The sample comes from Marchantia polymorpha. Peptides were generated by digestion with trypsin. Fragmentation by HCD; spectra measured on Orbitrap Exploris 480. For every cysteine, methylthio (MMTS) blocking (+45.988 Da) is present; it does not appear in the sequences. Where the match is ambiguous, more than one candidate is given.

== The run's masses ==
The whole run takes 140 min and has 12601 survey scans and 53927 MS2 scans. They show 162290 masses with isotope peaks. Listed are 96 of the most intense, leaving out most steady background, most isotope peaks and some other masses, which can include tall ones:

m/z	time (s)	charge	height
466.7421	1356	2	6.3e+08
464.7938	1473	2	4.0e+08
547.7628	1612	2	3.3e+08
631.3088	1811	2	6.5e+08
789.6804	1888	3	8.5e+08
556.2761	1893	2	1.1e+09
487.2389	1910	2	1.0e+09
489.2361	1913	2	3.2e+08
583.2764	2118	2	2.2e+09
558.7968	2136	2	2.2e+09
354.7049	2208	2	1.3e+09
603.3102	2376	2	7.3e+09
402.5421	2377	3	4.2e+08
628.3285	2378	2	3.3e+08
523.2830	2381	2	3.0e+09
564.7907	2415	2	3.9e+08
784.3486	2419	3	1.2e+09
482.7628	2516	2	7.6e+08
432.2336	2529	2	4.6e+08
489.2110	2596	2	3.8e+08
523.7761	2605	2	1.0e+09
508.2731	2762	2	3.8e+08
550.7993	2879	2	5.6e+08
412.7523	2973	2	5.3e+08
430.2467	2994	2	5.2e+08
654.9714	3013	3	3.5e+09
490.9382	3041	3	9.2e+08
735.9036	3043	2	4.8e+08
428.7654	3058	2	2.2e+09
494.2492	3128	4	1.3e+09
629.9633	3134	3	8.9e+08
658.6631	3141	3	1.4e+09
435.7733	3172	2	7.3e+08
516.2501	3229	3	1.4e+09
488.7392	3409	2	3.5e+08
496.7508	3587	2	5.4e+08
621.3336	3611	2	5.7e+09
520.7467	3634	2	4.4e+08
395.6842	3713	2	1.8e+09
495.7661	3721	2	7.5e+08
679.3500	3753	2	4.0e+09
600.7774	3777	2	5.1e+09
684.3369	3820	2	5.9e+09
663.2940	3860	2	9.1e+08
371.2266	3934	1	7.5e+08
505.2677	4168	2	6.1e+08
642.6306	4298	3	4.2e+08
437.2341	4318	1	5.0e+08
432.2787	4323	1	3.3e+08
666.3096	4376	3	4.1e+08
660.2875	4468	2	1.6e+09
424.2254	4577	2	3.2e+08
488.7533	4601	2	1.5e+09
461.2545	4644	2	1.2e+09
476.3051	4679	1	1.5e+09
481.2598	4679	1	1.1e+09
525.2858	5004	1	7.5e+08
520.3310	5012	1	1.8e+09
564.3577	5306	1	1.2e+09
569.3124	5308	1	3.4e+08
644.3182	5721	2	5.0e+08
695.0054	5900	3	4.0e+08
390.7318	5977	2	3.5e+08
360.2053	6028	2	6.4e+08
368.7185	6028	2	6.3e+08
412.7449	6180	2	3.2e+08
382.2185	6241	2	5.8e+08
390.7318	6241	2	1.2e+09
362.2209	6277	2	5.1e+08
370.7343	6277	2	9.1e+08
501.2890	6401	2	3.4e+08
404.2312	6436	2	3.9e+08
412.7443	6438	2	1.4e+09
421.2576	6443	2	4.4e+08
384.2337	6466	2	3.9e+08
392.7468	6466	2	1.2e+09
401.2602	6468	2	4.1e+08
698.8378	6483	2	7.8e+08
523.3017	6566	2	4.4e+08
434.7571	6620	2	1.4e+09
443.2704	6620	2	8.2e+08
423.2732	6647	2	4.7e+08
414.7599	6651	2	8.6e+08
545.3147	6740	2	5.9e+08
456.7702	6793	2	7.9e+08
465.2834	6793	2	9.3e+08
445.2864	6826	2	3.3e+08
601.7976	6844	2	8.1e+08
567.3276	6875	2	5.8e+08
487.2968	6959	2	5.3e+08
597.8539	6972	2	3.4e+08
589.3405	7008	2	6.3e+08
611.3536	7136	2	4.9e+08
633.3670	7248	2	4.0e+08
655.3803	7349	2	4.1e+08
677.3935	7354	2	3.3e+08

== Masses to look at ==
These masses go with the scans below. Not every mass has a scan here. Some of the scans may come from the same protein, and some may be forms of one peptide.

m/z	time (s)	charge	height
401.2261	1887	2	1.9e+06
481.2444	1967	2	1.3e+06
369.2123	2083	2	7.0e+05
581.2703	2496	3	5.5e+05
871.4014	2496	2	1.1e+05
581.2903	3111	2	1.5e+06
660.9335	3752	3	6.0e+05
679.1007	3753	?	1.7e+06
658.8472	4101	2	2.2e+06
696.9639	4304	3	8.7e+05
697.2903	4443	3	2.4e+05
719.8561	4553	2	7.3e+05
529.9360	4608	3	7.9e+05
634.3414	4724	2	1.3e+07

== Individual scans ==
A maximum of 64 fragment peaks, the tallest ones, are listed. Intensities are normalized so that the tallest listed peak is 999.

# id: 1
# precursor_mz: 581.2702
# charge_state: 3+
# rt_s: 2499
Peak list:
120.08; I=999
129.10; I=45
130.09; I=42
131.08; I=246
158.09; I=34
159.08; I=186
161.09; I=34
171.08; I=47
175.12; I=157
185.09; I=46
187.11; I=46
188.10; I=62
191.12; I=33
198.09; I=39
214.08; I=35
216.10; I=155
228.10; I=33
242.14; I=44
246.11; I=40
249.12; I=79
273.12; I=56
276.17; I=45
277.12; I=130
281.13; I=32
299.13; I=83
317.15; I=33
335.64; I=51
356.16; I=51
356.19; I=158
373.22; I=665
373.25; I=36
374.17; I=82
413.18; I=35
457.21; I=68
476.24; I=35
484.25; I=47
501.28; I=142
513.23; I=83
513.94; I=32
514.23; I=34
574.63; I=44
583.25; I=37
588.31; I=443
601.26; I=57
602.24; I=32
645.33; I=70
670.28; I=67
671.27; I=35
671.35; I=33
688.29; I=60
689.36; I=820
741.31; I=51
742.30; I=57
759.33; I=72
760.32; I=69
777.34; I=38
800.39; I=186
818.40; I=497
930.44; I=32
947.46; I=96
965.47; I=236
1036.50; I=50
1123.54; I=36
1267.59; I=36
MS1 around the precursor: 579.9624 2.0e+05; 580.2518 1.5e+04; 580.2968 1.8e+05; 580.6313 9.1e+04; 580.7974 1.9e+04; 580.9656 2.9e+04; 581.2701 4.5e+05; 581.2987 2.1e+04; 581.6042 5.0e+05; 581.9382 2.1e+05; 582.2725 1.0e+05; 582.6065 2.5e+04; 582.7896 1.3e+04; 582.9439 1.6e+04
Matched peaks: 175.12 = y1 +R, 276.17 = y2 +T, 373.22 = y3 +P, 187.11 = y3++, 501.28 = y4 +Q, 588.31 = y5 +S, 689.36 = y6 +T, 818.40 = y7 +E, 965.47 = y8 +F, 1036.50 = y9 +A, 1123.54 = y10 +S, 1267.59 = y12 +GS, 159.08 = b2 +SA, 273.12 = b3 +N, 374.17 = b4 +T, 777.34 = b9, 158.09 = y1-NH3, 356.19 = y3-NH3, 484.25 = y4-NH3, 242.14 = y4-H2O++, 671.35 = y6-H2O, 800.39 = y7-H2O, 947.46 = y8-H2O, 356.16 = b4-H2O, 457.21 = b5-H2O, 514.23 = b6-H2O, 601.26 = b7-H2O, 602.24 = b7-NH3, 688.29 = b8-H2O, 759.33 = b9-H2O, 760.32 = b9-NH3, 131.08 = a2, 188.10 = internal NT-CO, 198.09 = internal NT-H2O, 216.10 = internal NT, 228.10 = internal TGS-H2O, 246.11 = internal TGS, 249.12 = internal FE-CO, 277.12 = internal FE, 299.13 = internal NTT-H2O, 317.15 = internal NTT, 120.08 = immonium F
Peptide: SANTTGSSAFETSQPTR (confident, 99%)
Source protein: Arf-GAP domain-containing protein (AXG93_411s1150, A0A176VFM5)

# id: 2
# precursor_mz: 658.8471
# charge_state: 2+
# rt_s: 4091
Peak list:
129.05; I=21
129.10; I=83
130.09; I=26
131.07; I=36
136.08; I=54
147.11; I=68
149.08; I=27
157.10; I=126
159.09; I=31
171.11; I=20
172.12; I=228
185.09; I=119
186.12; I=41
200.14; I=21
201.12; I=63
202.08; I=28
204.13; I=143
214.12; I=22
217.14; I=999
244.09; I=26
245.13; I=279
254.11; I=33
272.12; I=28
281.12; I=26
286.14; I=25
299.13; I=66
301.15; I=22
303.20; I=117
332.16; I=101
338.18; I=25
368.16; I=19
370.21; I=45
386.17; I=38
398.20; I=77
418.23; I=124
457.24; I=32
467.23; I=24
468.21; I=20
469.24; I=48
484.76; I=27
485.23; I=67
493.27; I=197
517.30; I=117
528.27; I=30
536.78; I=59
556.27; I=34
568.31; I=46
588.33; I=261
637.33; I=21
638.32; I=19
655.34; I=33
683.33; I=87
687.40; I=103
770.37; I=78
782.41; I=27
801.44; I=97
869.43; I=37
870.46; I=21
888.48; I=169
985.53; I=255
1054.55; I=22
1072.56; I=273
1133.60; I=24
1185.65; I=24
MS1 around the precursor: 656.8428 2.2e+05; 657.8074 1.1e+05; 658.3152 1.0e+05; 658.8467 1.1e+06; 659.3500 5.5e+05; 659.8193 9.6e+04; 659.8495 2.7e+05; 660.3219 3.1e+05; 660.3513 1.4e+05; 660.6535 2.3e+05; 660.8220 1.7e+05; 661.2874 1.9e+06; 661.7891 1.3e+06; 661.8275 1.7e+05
Matched peaks: 147.11 = y1 +K, 204.13 = y2 +G, 303.20 = y3 +V, 418.23 = y4 +D, 517.30 = y5 +V, 588.33 = y6 +A, 687.40 = y7 +V, 801.44 = y8 +N, 888.48 = y9 +S, 985.53 = y10 +P, 493.27 = y10++, 1072.56 = y11 +S, 536.78 = y11++, 1185.65 = y12 +I, 245.13 = b2 +MI, 332.16 = b3 +S, 129.10 = y1-H2O, 130.09 = y1-NH3, 186.12 = y2-H2O, 870.46 = y9-H2O, 484.76 = y10-NH3++, 1054.55 = y11-H2O, 528.27 = y11-NH3++, 217.14 = a2, 157.10 = internal VG, 171.11 = internal VA, 185.09 = internal SP, 201.12 = internal IS, 202.08 = internal SN, 214.12 = internal NV, 254.11 = internal SPS-H2O, 272.12 = internal SPS, 281.12 = internal PSN-H2O, 286.14 = internal AVD, 299.13 = internal PSN, 301.15 = internal SNV, 386.17 = internal SPSN, 398.20 = internal PSNV, 469.24 = internal PSNVA, 568.31 = internal PSNVAV
Peptide: MISPSNVAVDVGK (confident, 99%)
Source protein: Geranylgeranyl diphosphate reductase, chloroplastic (Mp_4g20130, A0AAF6BBV5)

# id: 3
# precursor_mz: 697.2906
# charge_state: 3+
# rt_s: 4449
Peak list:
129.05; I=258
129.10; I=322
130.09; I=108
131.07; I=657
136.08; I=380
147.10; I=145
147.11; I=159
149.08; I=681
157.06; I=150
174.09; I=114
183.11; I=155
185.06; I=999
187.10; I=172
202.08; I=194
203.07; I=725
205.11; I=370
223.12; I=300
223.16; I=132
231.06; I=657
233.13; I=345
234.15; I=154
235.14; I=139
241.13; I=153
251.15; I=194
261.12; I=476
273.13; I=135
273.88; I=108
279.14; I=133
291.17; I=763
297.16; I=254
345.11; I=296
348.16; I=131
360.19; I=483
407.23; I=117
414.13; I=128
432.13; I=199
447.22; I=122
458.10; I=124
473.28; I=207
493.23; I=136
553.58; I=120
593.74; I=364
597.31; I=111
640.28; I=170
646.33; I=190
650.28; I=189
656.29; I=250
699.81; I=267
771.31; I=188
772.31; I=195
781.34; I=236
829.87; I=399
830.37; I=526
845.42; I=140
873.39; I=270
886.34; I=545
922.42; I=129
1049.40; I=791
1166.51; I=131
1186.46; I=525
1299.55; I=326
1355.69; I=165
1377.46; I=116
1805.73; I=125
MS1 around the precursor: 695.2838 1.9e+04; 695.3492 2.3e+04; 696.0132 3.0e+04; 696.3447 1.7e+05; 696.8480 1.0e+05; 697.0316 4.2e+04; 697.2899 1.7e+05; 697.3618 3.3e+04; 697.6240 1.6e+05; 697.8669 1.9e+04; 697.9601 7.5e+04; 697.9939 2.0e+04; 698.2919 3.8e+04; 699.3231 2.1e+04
Matched peaks: 147.11 = y1 +K, 234.15 = y2 +S, 291.17 = y3 +G, 493.23 = y5 +SD, 656.29 = y6 +Y, 771.31 = y7 +D, 886.34 = y8 +N[Deamidated], 1049.40 = y9 +Y, 1186.46 = y10 +H, 593.74 = y10++, 1299.55 = y11 +L, 650.28 = y11++, 699.81 = y12++ +V, 781.34 = y13++ +Y, 829.87 = y14++ +P, 873.39 = y15++ +S, 231.06 = b2 +DD, 345.11 = b3 +N, 432.13 = b4 +S, 129.10 = y1-H2O, 130.09 = y1-NH3, 414.13 = b4-H2O, 203.07 = a2, 174.09 = internal NS-CO, 202.08 = internal NS, 223.16 = internal LH-CO, 233.13 = internal PY-CO, 251.15 = internal LH, 261.12 = internal PY, 348.16 = internal SPY, 360.19 = internal PYV, 447.22 = internal SPYV, 473.28 = internal PYVL, 136.08 = immonium Y, 830.37 = y14++ iso1
Peptide: DDNSPYVLHYN[Deamidated]DYSDGSK (confident, 99%)
Source protein: Geranylgeranyl diphosphate reductase, chloroplastic (Mp_4g20130, A0AAF6BBV5)

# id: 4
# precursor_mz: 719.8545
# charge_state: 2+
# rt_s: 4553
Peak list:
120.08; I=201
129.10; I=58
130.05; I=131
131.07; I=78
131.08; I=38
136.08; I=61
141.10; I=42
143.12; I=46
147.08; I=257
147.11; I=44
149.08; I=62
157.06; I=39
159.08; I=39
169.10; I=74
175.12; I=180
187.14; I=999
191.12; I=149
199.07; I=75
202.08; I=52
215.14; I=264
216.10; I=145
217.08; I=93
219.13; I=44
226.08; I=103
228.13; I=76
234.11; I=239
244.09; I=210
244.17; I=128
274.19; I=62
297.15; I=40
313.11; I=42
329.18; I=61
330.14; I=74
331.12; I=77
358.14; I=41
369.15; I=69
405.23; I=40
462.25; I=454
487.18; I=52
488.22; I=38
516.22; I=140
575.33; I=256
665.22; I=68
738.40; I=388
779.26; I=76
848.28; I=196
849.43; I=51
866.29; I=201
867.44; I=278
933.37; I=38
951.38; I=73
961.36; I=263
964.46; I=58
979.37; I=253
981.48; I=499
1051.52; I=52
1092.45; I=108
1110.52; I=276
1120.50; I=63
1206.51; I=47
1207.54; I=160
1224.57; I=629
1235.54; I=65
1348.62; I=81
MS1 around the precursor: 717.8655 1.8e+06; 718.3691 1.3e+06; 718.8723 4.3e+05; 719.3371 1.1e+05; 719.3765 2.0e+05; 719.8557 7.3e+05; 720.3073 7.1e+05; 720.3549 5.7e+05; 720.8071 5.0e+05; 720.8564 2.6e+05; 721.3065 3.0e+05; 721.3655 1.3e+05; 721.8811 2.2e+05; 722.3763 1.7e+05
Matched peaks: 175.12 = y1 +R, 274.19 = y2 +V, 405.23 = y3 +M, 462.25 = y4 +G, 575.33 = y5 +I, 738.40 = y6 +Y, 867.44 = y7 +E, 981.48 = y8 +N, 1110.52 = y9 +E, 1224.57 = y10 +N, 215.14 = b2 +TL, 329.18 = b3 +N, 849.43 = y7-H2O, 964.46 = y8-NH3, 1207.54 = y10-NH3, 187.14 = a2, 216.10 = internal NE-CO, 226.08 = internal NE-H2O, 228.13 = internal LN, 244.09 = internal NE, 358.14 = internal NEN, 487.18 = internal NENE, 136.08 = immonium Y
Peptide: TLNENEYIGMVR (confident, 99%)
Source protein: Geranylgeranyl diphosphate reductase, chloroplastic (Mp_4g20130, A0AAF6BBV5)

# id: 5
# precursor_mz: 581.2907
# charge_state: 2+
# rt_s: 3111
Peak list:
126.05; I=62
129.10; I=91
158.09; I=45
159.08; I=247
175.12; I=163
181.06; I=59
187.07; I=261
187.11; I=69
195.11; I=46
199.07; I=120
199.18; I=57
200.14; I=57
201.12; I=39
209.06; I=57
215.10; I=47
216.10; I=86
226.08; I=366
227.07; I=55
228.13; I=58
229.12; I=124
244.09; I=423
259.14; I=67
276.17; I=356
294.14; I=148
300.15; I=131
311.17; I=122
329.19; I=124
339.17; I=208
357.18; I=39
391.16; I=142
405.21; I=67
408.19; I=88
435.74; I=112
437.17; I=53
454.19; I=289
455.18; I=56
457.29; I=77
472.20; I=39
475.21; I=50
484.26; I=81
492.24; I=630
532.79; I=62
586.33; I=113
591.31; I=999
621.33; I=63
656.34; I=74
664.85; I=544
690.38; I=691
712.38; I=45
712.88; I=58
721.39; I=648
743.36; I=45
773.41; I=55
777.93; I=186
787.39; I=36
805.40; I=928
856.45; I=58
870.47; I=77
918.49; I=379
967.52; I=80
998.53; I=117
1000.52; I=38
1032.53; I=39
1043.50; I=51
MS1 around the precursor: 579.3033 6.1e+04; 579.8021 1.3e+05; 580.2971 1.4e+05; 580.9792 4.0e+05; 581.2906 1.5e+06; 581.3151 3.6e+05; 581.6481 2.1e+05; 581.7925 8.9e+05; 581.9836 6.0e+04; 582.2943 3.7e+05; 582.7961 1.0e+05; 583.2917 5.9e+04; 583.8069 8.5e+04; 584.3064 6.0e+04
Matched peaks: 175.12 = y1 +R, 276.17 = y2 +T, 405.21 = y3 +E, 492.24 = y4 +S, 591.31 = y5 +V, 690.38 = y6 +V, 805.40 = y7 +D, 918.49 = y8 +L, 1032.53 = y9 +N, 244.09 = b2 +EN, 357.18 = b3 +L, 472.20 = b4 +D, 158.09 = y1-NH3, 259.14 = y2-NH3, 475.21 = y4-NH3, 787.39 = y7-H2O, 226.08 = b2-H2O, 227.07 = b2-NH3, 339.17 = b3-H2O, 454.19 = b4-H2O, 455.18 = b4-NH3, 216.10 = a2, 187.11 = internal VS, 200.14 = internal NL-CO, 201.12 = internal LD-CO, 215.10 = internal DV, 228.13 = internal NL, 229.12 = internal LD
Peptide: ENLDVVSETR (confident, 99%)
Source protein: PH domain-containing protein (AXG93_829s1100, A0A176W255)
Another precursor seems to contribute: DALLSSRPSLDEKPGR, charge 3, m/z 580.98; its peaks: 187.07 = b2, 300.15 = b3, 329.19 = y3, 457.29 = y4, 586.33 = y5, 998.53 = y9

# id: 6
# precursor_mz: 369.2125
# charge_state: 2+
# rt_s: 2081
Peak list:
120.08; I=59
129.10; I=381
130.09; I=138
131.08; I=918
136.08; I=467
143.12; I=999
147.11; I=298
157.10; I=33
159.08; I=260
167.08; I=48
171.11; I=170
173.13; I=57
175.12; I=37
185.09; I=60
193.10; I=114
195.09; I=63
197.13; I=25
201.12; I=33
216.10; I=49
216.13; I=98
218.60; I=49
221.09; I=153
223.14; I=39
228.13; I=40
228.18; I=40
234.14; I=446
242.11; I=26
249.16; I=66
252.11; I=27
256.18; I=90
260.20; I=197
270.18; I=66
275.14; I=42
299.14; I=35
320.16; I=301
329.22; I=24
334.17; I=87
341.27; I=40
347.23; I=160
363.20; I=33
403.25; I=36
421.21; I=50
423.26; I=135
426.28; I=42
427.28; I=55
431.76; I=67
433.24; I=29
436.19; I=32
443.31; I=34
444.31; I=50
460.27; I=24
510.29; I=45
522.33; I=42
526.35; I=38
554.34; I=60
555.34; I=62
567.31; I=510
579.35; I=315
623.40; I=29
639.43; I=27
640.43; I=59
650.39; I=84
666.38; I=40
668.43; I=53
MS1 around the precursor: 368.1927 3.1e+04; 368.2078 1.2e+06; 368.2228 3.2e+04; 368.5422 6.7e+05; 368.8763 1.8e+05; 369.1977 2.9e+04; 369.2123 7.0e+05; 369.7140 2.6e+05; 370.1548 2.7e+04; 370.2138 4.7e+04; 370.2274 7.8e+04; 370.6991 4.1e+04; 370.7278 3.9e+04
Matched peaks: 147.11 = y1 +K, 234.14 = y2 +S, 347.23 = y3 +L, 510.29 = y4 +Y, 567.31 = y5 +G, 666.38 = y6 +V, 171.11 = b2 +AV, 228.13 = b3 +G, 129.10 = y1-H2O, 130.09 = y1-NH3, 216.13 = y2-H2O, 329.22 = y3-H2O, 143.12 = a2, 157.10 = internal VG, 173.13 = internal LS-CO, 193.10 = internal GY-CO, 201.12 = internal LS, 221.09 = internal GY, 320.16 = internal VGY, 334.17 = internal GYL, 421.21 = internal GYLS, 433.24 = internal VGYL, 136.08 = immonium Y
Peptide: AVGYLSK (fairly confident, 95%)
Source protein: CRM domain-containing protein (Mp_3g06280, A0AAF6AXZ3)

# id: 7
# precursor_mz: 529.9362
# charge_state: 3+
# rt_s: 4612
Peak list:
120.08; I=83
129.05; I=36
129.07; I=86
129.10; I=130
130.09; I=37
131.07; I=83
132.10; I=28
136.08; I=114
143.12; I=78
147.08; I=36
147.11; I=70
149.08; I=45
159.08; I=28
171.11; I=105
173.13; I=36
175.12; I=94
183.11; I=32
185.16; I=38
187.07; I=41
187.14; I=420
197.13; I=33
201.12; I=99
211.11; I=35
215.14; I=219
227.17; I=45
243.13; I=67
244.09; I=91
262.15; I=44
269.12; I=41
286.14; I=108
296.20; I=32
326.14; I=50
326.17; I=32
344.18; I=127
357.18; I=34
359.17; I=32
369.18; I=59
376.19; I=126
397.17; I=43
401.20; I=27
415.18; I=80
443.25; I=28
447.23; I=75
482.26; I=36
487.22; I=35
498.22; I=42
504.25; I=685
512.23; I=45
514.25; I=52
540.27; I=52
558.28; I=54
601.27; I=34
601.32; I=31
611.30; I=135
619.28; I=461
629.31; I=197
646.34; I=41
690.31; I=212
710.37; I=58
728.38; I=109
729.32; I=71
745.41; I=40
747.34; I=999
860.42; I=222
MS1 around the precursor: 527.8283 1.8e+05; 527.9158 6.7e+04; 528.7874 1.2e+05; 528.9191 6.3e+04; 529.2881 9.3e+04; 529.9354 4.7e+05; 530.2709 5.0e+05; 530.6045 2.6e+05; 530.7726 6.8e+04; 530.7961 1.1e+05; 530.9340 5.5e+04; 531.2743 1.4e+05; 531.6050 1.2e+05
Matched peaks: 175.12 = y1 +R, 262.15 = y2 +S, 376.19 = y3 +N, 447.23 = y4 +A, 504.25 = y5 +G, 619.28 = y6 +D, 690.31 = y7 +A, 747.34 = y8 +G, 860.42 = y9 +I, 215.14 = b2 +TL, 344.18 = b3 +E, 443.25 = b4 +V, 558.28 = b5 +D, 629.31 = b6 +A, 728.38 = b7 +V, 359.17 = y3-NH3, 487.22 = y5-NH3, 601.27 = y6-H2O, 197.13 = b2-H2O, 326.17 = b3-H2O, 540.27 = b5-H2O, 611.30 = b6-H2O, 710.37 = b7-H2O, 187.14 = a2, 601.32 = a6, 129.07 = internal GA, 143.12 = internal AV-CO, 159.08 = internal DA-CO, 171.11 = internal AV, 187.07 = internal DA, 243.13 = internal LE, 244.09 = internal GAD, 286.14 = internal VDA, 357.18 = internal IGAD, 415.18 = internal EVDA
Peptide: TLEVDAVIGADGANSR (confident, 99%)
Source protein: Geranylgeranyl diphosphate reductase, chloroplastic (Mp_4g20130, A0AAF6BBV5)

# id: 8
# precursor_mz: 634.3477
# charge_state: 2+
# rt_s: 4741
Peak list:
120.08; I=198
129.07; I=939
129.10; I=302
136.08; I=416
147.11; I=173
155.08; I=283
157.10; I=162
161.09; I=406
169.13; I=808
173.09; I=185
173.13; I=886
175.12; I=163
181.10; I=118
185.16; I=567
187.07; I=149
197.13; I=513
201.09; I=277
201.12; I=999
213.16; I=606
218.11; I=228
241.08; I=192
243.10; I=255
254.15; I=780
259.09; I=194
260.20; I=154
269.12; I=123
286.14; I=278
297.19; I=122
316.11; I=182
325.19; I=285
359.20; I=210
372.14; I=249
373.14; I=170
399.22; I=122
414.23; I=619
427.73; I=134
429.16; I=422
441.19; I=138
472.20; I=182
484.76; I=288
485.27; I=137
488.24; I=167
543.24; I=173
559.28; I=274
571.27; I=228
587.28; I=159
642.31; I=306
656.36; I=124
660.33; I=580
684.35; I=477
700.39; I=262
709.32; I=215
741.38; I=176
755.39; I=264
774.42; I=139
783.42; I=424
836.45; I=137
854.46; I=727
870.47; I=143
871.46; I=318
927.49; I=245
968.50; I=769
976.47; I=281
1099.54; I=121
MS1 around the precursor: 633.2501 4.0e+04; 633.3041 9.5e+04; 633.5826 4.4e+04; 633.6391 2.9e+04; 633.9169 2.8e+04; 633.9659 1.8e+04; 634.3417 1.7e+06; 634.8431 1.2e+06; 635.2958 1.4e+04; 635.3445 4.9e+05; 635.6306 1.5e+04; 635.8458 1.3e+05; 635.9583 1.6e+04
Matched peaks: 147.11 = y1 +K, 260.20 = y2 +I, 700.39 = y6, 968.50 = y9 +PGN, 484.76 = y9++, 201.12 = b2 +TV, 129.10 = y1-H2O, 173.13 = a2
Peptide: TVVPGNPLDDIK (confident, 99%)
Source protein: Geranylgeranyl diphosphate reductase, chloroplastic (Mp_4g20130, A0AAF6BBV5)

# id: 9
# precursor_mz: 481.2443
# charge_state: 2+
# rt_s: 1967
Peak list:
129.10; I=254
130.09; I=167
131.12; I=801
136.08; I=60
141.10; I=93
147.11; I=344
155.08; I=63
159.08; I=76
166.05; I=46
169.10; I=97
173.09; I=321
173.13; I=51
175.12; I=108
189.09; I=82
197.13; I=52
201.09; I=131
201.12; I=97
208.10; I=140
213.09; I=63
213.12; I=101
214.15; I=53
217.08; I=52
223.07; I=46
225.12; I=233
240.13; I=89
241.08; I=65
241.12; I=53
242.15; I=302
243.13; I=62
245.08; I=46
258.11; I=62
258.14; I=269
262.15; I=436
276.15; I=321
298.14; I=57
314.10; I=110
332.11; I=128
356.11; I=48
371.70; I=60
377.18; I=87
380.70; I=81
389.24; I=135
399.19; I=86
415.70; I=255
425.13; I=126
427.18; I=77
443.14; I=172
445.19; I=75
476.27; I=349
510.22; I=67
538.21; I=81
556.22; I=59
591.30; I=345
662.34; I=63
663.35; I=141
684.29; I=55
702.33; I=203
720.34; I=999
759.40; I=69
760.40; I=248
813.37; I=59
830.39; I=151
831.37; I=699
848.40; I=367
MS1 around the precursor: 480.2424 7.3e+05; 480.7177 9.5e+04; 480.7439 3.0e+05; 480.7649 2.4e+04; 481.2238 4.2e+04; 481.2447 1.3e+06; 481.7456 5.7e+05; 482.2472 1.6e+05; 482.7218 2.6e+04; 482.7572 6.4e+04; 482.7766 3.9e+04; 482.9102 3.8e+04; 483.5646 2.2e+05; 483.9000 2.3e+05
Matched peaks: 147.11 = y1 +K, 276.15 = y2 +E, 389.24 = y3 +L, 476.27 = y4 +S, 591.30 = y5 +D, 720.34 = y6 +E, 848.40 = y7 +Q, 242.15 = b2 +LQ, 129.10 = y1-H2O, 130.09 = y1-NH3, 258.14 = y2-H2O, 702.33 = y6-H2O, 830.39 = y7-H2O, 831.37 = y7-NH3, 415.70 = y7-H2O++, 225.12 = b2-NH3, 214.15 = a2, 173.13 = internal SL-CO, 201.12 = internal SL, 217.08 = internal ED-CO, 243.13 = internal LE, 245.08 = internal ED, 258.11 = internal QE, 314.10 = internal EDS-H2O, 332.11 = internal EDS, 445.19 = internal EDSL
Peptide: LQEDSLEK (confident, 99%)
Source protein: CRM domain-containing protein (Mp_3g06280, A0AAF6AXZ3)

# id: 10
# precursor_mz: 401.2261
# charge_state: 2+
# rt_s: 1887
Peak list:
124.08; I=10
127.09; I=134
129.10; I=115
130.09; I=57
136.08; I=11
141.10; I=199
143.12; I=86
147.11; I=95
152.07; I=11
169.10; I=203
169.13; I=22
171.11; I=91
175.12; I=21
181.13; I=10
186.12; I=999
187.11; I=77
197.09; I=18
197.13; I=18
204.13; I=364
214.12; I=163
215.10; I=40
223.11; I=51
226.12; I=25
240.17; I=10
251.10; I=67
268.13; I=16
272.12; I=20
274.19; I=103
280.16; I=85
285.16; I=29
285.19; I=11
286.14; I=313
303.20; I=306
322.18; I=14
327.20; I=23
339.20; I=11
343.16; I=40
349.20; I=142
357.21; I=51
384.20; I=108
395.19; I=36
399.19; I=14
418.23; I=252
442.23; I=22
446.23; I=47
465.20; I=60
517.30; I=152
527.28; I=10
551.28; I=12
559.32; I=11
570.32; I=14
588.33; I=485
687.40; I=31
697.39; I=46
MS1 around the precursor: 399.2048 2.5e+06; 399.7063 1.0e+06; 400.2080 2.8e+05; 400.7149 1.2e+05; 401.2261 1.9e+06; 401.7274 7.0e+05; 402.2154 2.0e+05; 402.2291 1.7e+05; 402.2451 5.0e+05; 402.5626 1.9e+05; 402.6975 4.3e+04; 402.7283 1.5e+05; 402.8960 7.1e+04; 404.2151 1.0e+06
Relative to scan 2, this peptide measures about 515.24 Da lighter. Shared peaks include scan 2's y1, y2, y3, y4, y5, y6 and y7.
Matched peaks: 147.11 = y1 +K, 204.13 = y2 +G, 303.20 = y3 +V, 418.23 = y4 +D, 517.30 = y5 +V, 588.33 = y6 +A, 687.40 = y7 +V, 214.12 = b2 +NV, 285.16 = b3 +A, 129.10 = y1-H2O, 130.09 = y1-NH3, 187.11 = y2-NH3, 285.19 = y3-H2O, 570.32 = y6-H2O, 197.09 = b2-NH3, 268.13 = b3-NH3, 186.12 = a2, 143.12 = internal VA-CO, 171.11 = internal VA, 215.10 = internal VD, 272.12 = internal DVG, 286.14 = internal AVD
Peptide: NVAVDVGK (confident, 99%)
Source protein: Geranylgeranyl diphosphate reductase, chloroplastic (Mp_4g20130, A0AAF6BBV5)

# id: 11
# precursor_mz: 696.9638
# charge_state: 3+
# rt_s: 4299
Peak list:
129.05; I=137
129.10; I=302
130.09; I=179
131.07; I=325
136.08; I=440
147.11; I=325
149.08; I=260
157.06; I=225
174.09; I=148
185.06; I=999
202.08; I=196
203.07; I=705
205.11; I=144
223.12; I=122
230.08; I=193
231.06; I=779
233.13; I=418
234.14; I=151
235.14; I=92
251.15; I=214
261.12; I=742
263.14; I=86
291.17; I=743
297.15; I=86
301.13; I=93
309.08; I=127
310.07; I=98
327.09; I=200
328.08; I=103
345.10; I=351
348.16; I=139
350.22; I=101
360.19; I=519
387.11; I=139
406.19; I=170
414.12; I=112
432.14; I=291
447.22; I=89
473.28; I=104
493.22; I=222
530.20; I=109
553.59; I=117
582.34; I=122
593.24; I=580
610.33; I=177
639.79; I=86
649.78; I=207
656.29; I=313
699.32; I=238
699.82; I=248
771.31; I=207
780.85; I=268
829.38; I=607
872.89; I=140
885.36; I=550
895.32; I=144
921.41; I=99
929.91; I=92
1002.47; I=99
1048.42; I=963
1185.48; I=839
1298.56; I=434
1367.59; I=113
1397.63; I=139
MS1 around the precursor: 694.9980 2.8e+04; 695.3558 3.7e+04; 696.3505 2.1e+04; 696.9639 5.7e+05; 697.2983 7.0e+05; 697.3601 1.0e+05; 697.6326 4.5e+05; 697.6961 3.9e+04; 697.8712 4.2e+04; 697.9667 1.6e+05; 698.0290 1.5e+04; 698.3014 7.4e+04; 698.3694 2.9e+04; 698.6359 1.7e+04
Compared with scan 3, this peptide measures about 0.98 Da lighter. Recurring here: scan 3's b3, b4, y1, y2, y3, y5, y6 and y7. Moved by the same mass, divided by the ion's charge: that scan's y8 to 885.36, y9 to 1048.42, y10 to 1185.48, y10++ to 593.24, y11 to 1298.56.
Matched peaks: 147.11 = y1 +K, 234.14 = y2 +S, 291.17 = y3 +G, 406.19 = y4 +D, 493.22 = y5 +S, 656.29 = y6 +Y, 771.31 = y7 +D, 885.36 = y8 +N, 1048.42 = y9 +Y, 1185.48 = y10 +H, 593.24 = y10++, 1298.56 = y11 +L, 649.78 = y11++, 1397.63 = y12 +V, 699.32 = y12++, 780.85 = y13++ +Y, 829.38 = y14++ +P, 872.89 = y15++ +S, 929.91 = y16++ +N, 231.06 = b2 +DD, 345.10 = b3 +N, 432.14 = b4 +S, 129.10 = y1-H2O, 130.09 = y1-NH3, 921.41 = y16-NH3++, 327.09 = b3-H2O, 328.08 = b3-NH3, 414.12 = b4-H2O, 203.07 = a2, 174.09 = internal NS-CO, 202.08 = internal NS, 230.08 = internal DN, 233.13 = internal PY-CO, 235.14 = internal YV-CO, 251.15 = internal LH, 261.12 = internal PY, 263.14 = internal YV, 301.13 = internal HY, 348.16 = internal SPY, 350.22 = internal VLH, 360.19 = internal PYV, 447.22 = internal SPYV, 473.28 = internal PYVL, 530.20 = internal HYND, 610.33 = internal PYVLH, 136.08 = immonium Y, 699.82 = y12++ iso1
Peptide: DDNSPYVLHYNDYSDGSK (confident, 99%)
Source protein: Geranylgeranyl diphosphate reductase, chloroplastic (Mp_4g20130, A0AAF6BBV5)

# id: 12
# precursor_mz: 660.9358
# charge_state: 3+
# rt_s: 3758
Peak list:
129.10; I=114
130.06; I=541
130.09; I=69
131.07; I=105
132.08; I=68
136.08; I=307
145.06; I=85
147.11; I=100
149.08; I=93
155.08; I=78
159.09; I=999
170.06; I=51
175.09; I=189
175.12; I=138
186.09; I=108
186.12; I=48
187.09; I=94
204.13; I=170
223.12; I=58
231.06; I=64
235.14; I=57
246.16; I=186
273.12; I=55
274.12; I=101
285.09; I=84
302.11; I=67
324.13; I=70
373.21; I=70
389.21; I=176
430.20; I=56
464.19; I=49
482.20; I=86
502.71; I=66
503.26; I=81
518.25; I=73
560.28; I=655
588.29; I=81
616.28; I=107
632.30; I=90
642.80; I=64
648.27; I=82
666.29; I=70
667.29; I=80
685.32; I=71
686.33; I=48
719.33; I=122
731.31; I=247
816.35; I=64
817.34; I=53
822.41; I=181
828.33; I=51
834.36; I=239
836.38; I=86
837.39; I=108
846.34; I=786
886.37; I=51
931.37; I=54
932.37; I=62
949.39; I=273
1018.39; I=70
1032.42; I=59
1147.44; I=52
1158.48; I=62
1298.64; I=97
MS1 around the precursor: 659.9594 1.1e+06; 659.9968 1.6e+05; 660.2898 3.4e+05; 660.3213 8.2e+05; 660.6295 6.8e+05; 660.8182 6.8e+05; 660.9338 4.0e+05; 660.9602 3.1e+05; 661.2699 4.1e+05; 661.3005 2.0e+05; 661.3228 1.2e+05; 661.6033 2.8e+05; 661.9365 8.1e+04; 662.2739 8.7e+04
Matched peaks: 147.11 = y1 +K, 204.13 = y2 +G, 389.21 = y4 +GQ, 518.25 = y5 +E, 632.30 = y6 +N, 719.33 = y7 +S, 834.36 = y8 +D, 949.39 = y9 +D, 430.20 = b4, 616.28 = b5 +W, 731.31 = b6 +D, 846.34 = b7 +D, 1032.42 = b8 +W, 1147.44 = b9 +D, 129.10 = y1-H2O, 130.09 = y1-NH3, 186.12 = y2-H2O, 816.35 = y8-H2O, 931.37 = y9-H2O, 932.37 = y9-NH3, 828.33 = b7-H2O, 588.29 = a5, 186.09 = internal GQ, 231.06 = internal DD, 274.12 = internal SW, 302.11 = internal WD, 159.09 = immonium W
Peptide: GRESWDDWDDSNEGQGK (confident, 99%)
Source protein: Arf-GAP domain-containing protein (AXG93_411s1150, A0A176VFM5)

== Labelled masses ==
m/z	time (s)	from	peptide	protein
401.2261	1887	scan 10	NVAVDVGK	Geranylgeranyl diphosphate reductase, chloroplastic (A0AAF6BBV5)
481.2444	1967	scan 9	LQEDSLEK	CRM domain-containing protein (A0AAF6AXZ3)
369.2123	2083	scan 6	AVGYLSK	CRM domain-containing protein (A0AAF6AXZ3)
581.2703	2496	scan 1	SANTTGSSAFETSQPTR	Arf-GAP domain-containing protein (A0A176VFM5)
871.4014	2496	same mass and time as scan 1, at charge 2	SANTTGSSAFETSQPTR	Arf-GAP domain-containing protein (A0A176VFM5)
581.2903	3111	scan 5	ENLDVVSETR	PH domain-containing protein (A0A176W255)
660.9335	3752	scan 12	GRESWDDWDDSNEGQGK	Arf-GAP domain-containing protein (A0A176VFM5)
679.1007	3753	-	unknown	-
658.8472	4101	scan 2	MISPSNVAVDVGK	Geranylgeranyl diphosphate reductase, chloroplastic (A0AAF6BBV5)
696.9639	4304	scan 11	DDNSPYVLHYNDYSDGSK	Geranylgeranyl diphosphate reductase, chloroplastic (A0AAF6BBV5)
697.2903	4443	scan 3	DDNSPYVLHYN[Deamidated]DYSDGSK	Geranylgeranyl diphosphate reductase, chloroplastic (A0AAF6BBV5)
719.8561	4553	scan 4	TLNENEYIGMVR	Geranylgeranyl diphosphate reductase, chloroplastic (A0AAF6BBV5)
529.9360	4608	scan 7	TLEVDAVIGADGANSR	Geranylgeranyl diphosphate reductase, chloroplastic (A0AAF6BBV5)
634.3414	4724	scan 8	TVVPGNPLDDIK	Geranylgeranyl diphosphate reductase, chloroplastic (A0AAF6BBV5)

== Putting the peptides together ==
- Scans 1 and 12: 2 peptides of Arf-GAP domain-containing protein (AXG93_411s1150, A0A176VFM5). These scans cover residues 410-426 and 433-449 of its 522 residues.
- Scans 2, 3, 4, 7, 8, 10 and 11: 6 peptides of Geranylgeranyl diphosphate reductase, chloroplastic (Mp_4g20130, A0AAF6BBV5). These scans cover residues 183-207, 239-256, 262-277 and 492-503 of its 527 residues.
- Scans 6 and 9: 2 peptides of CRM domain-containing protein (Mp_3g06280, A0AAF6AXZ3). These scans cover residues 541-548 and 1165-1171 of its 1430 residues.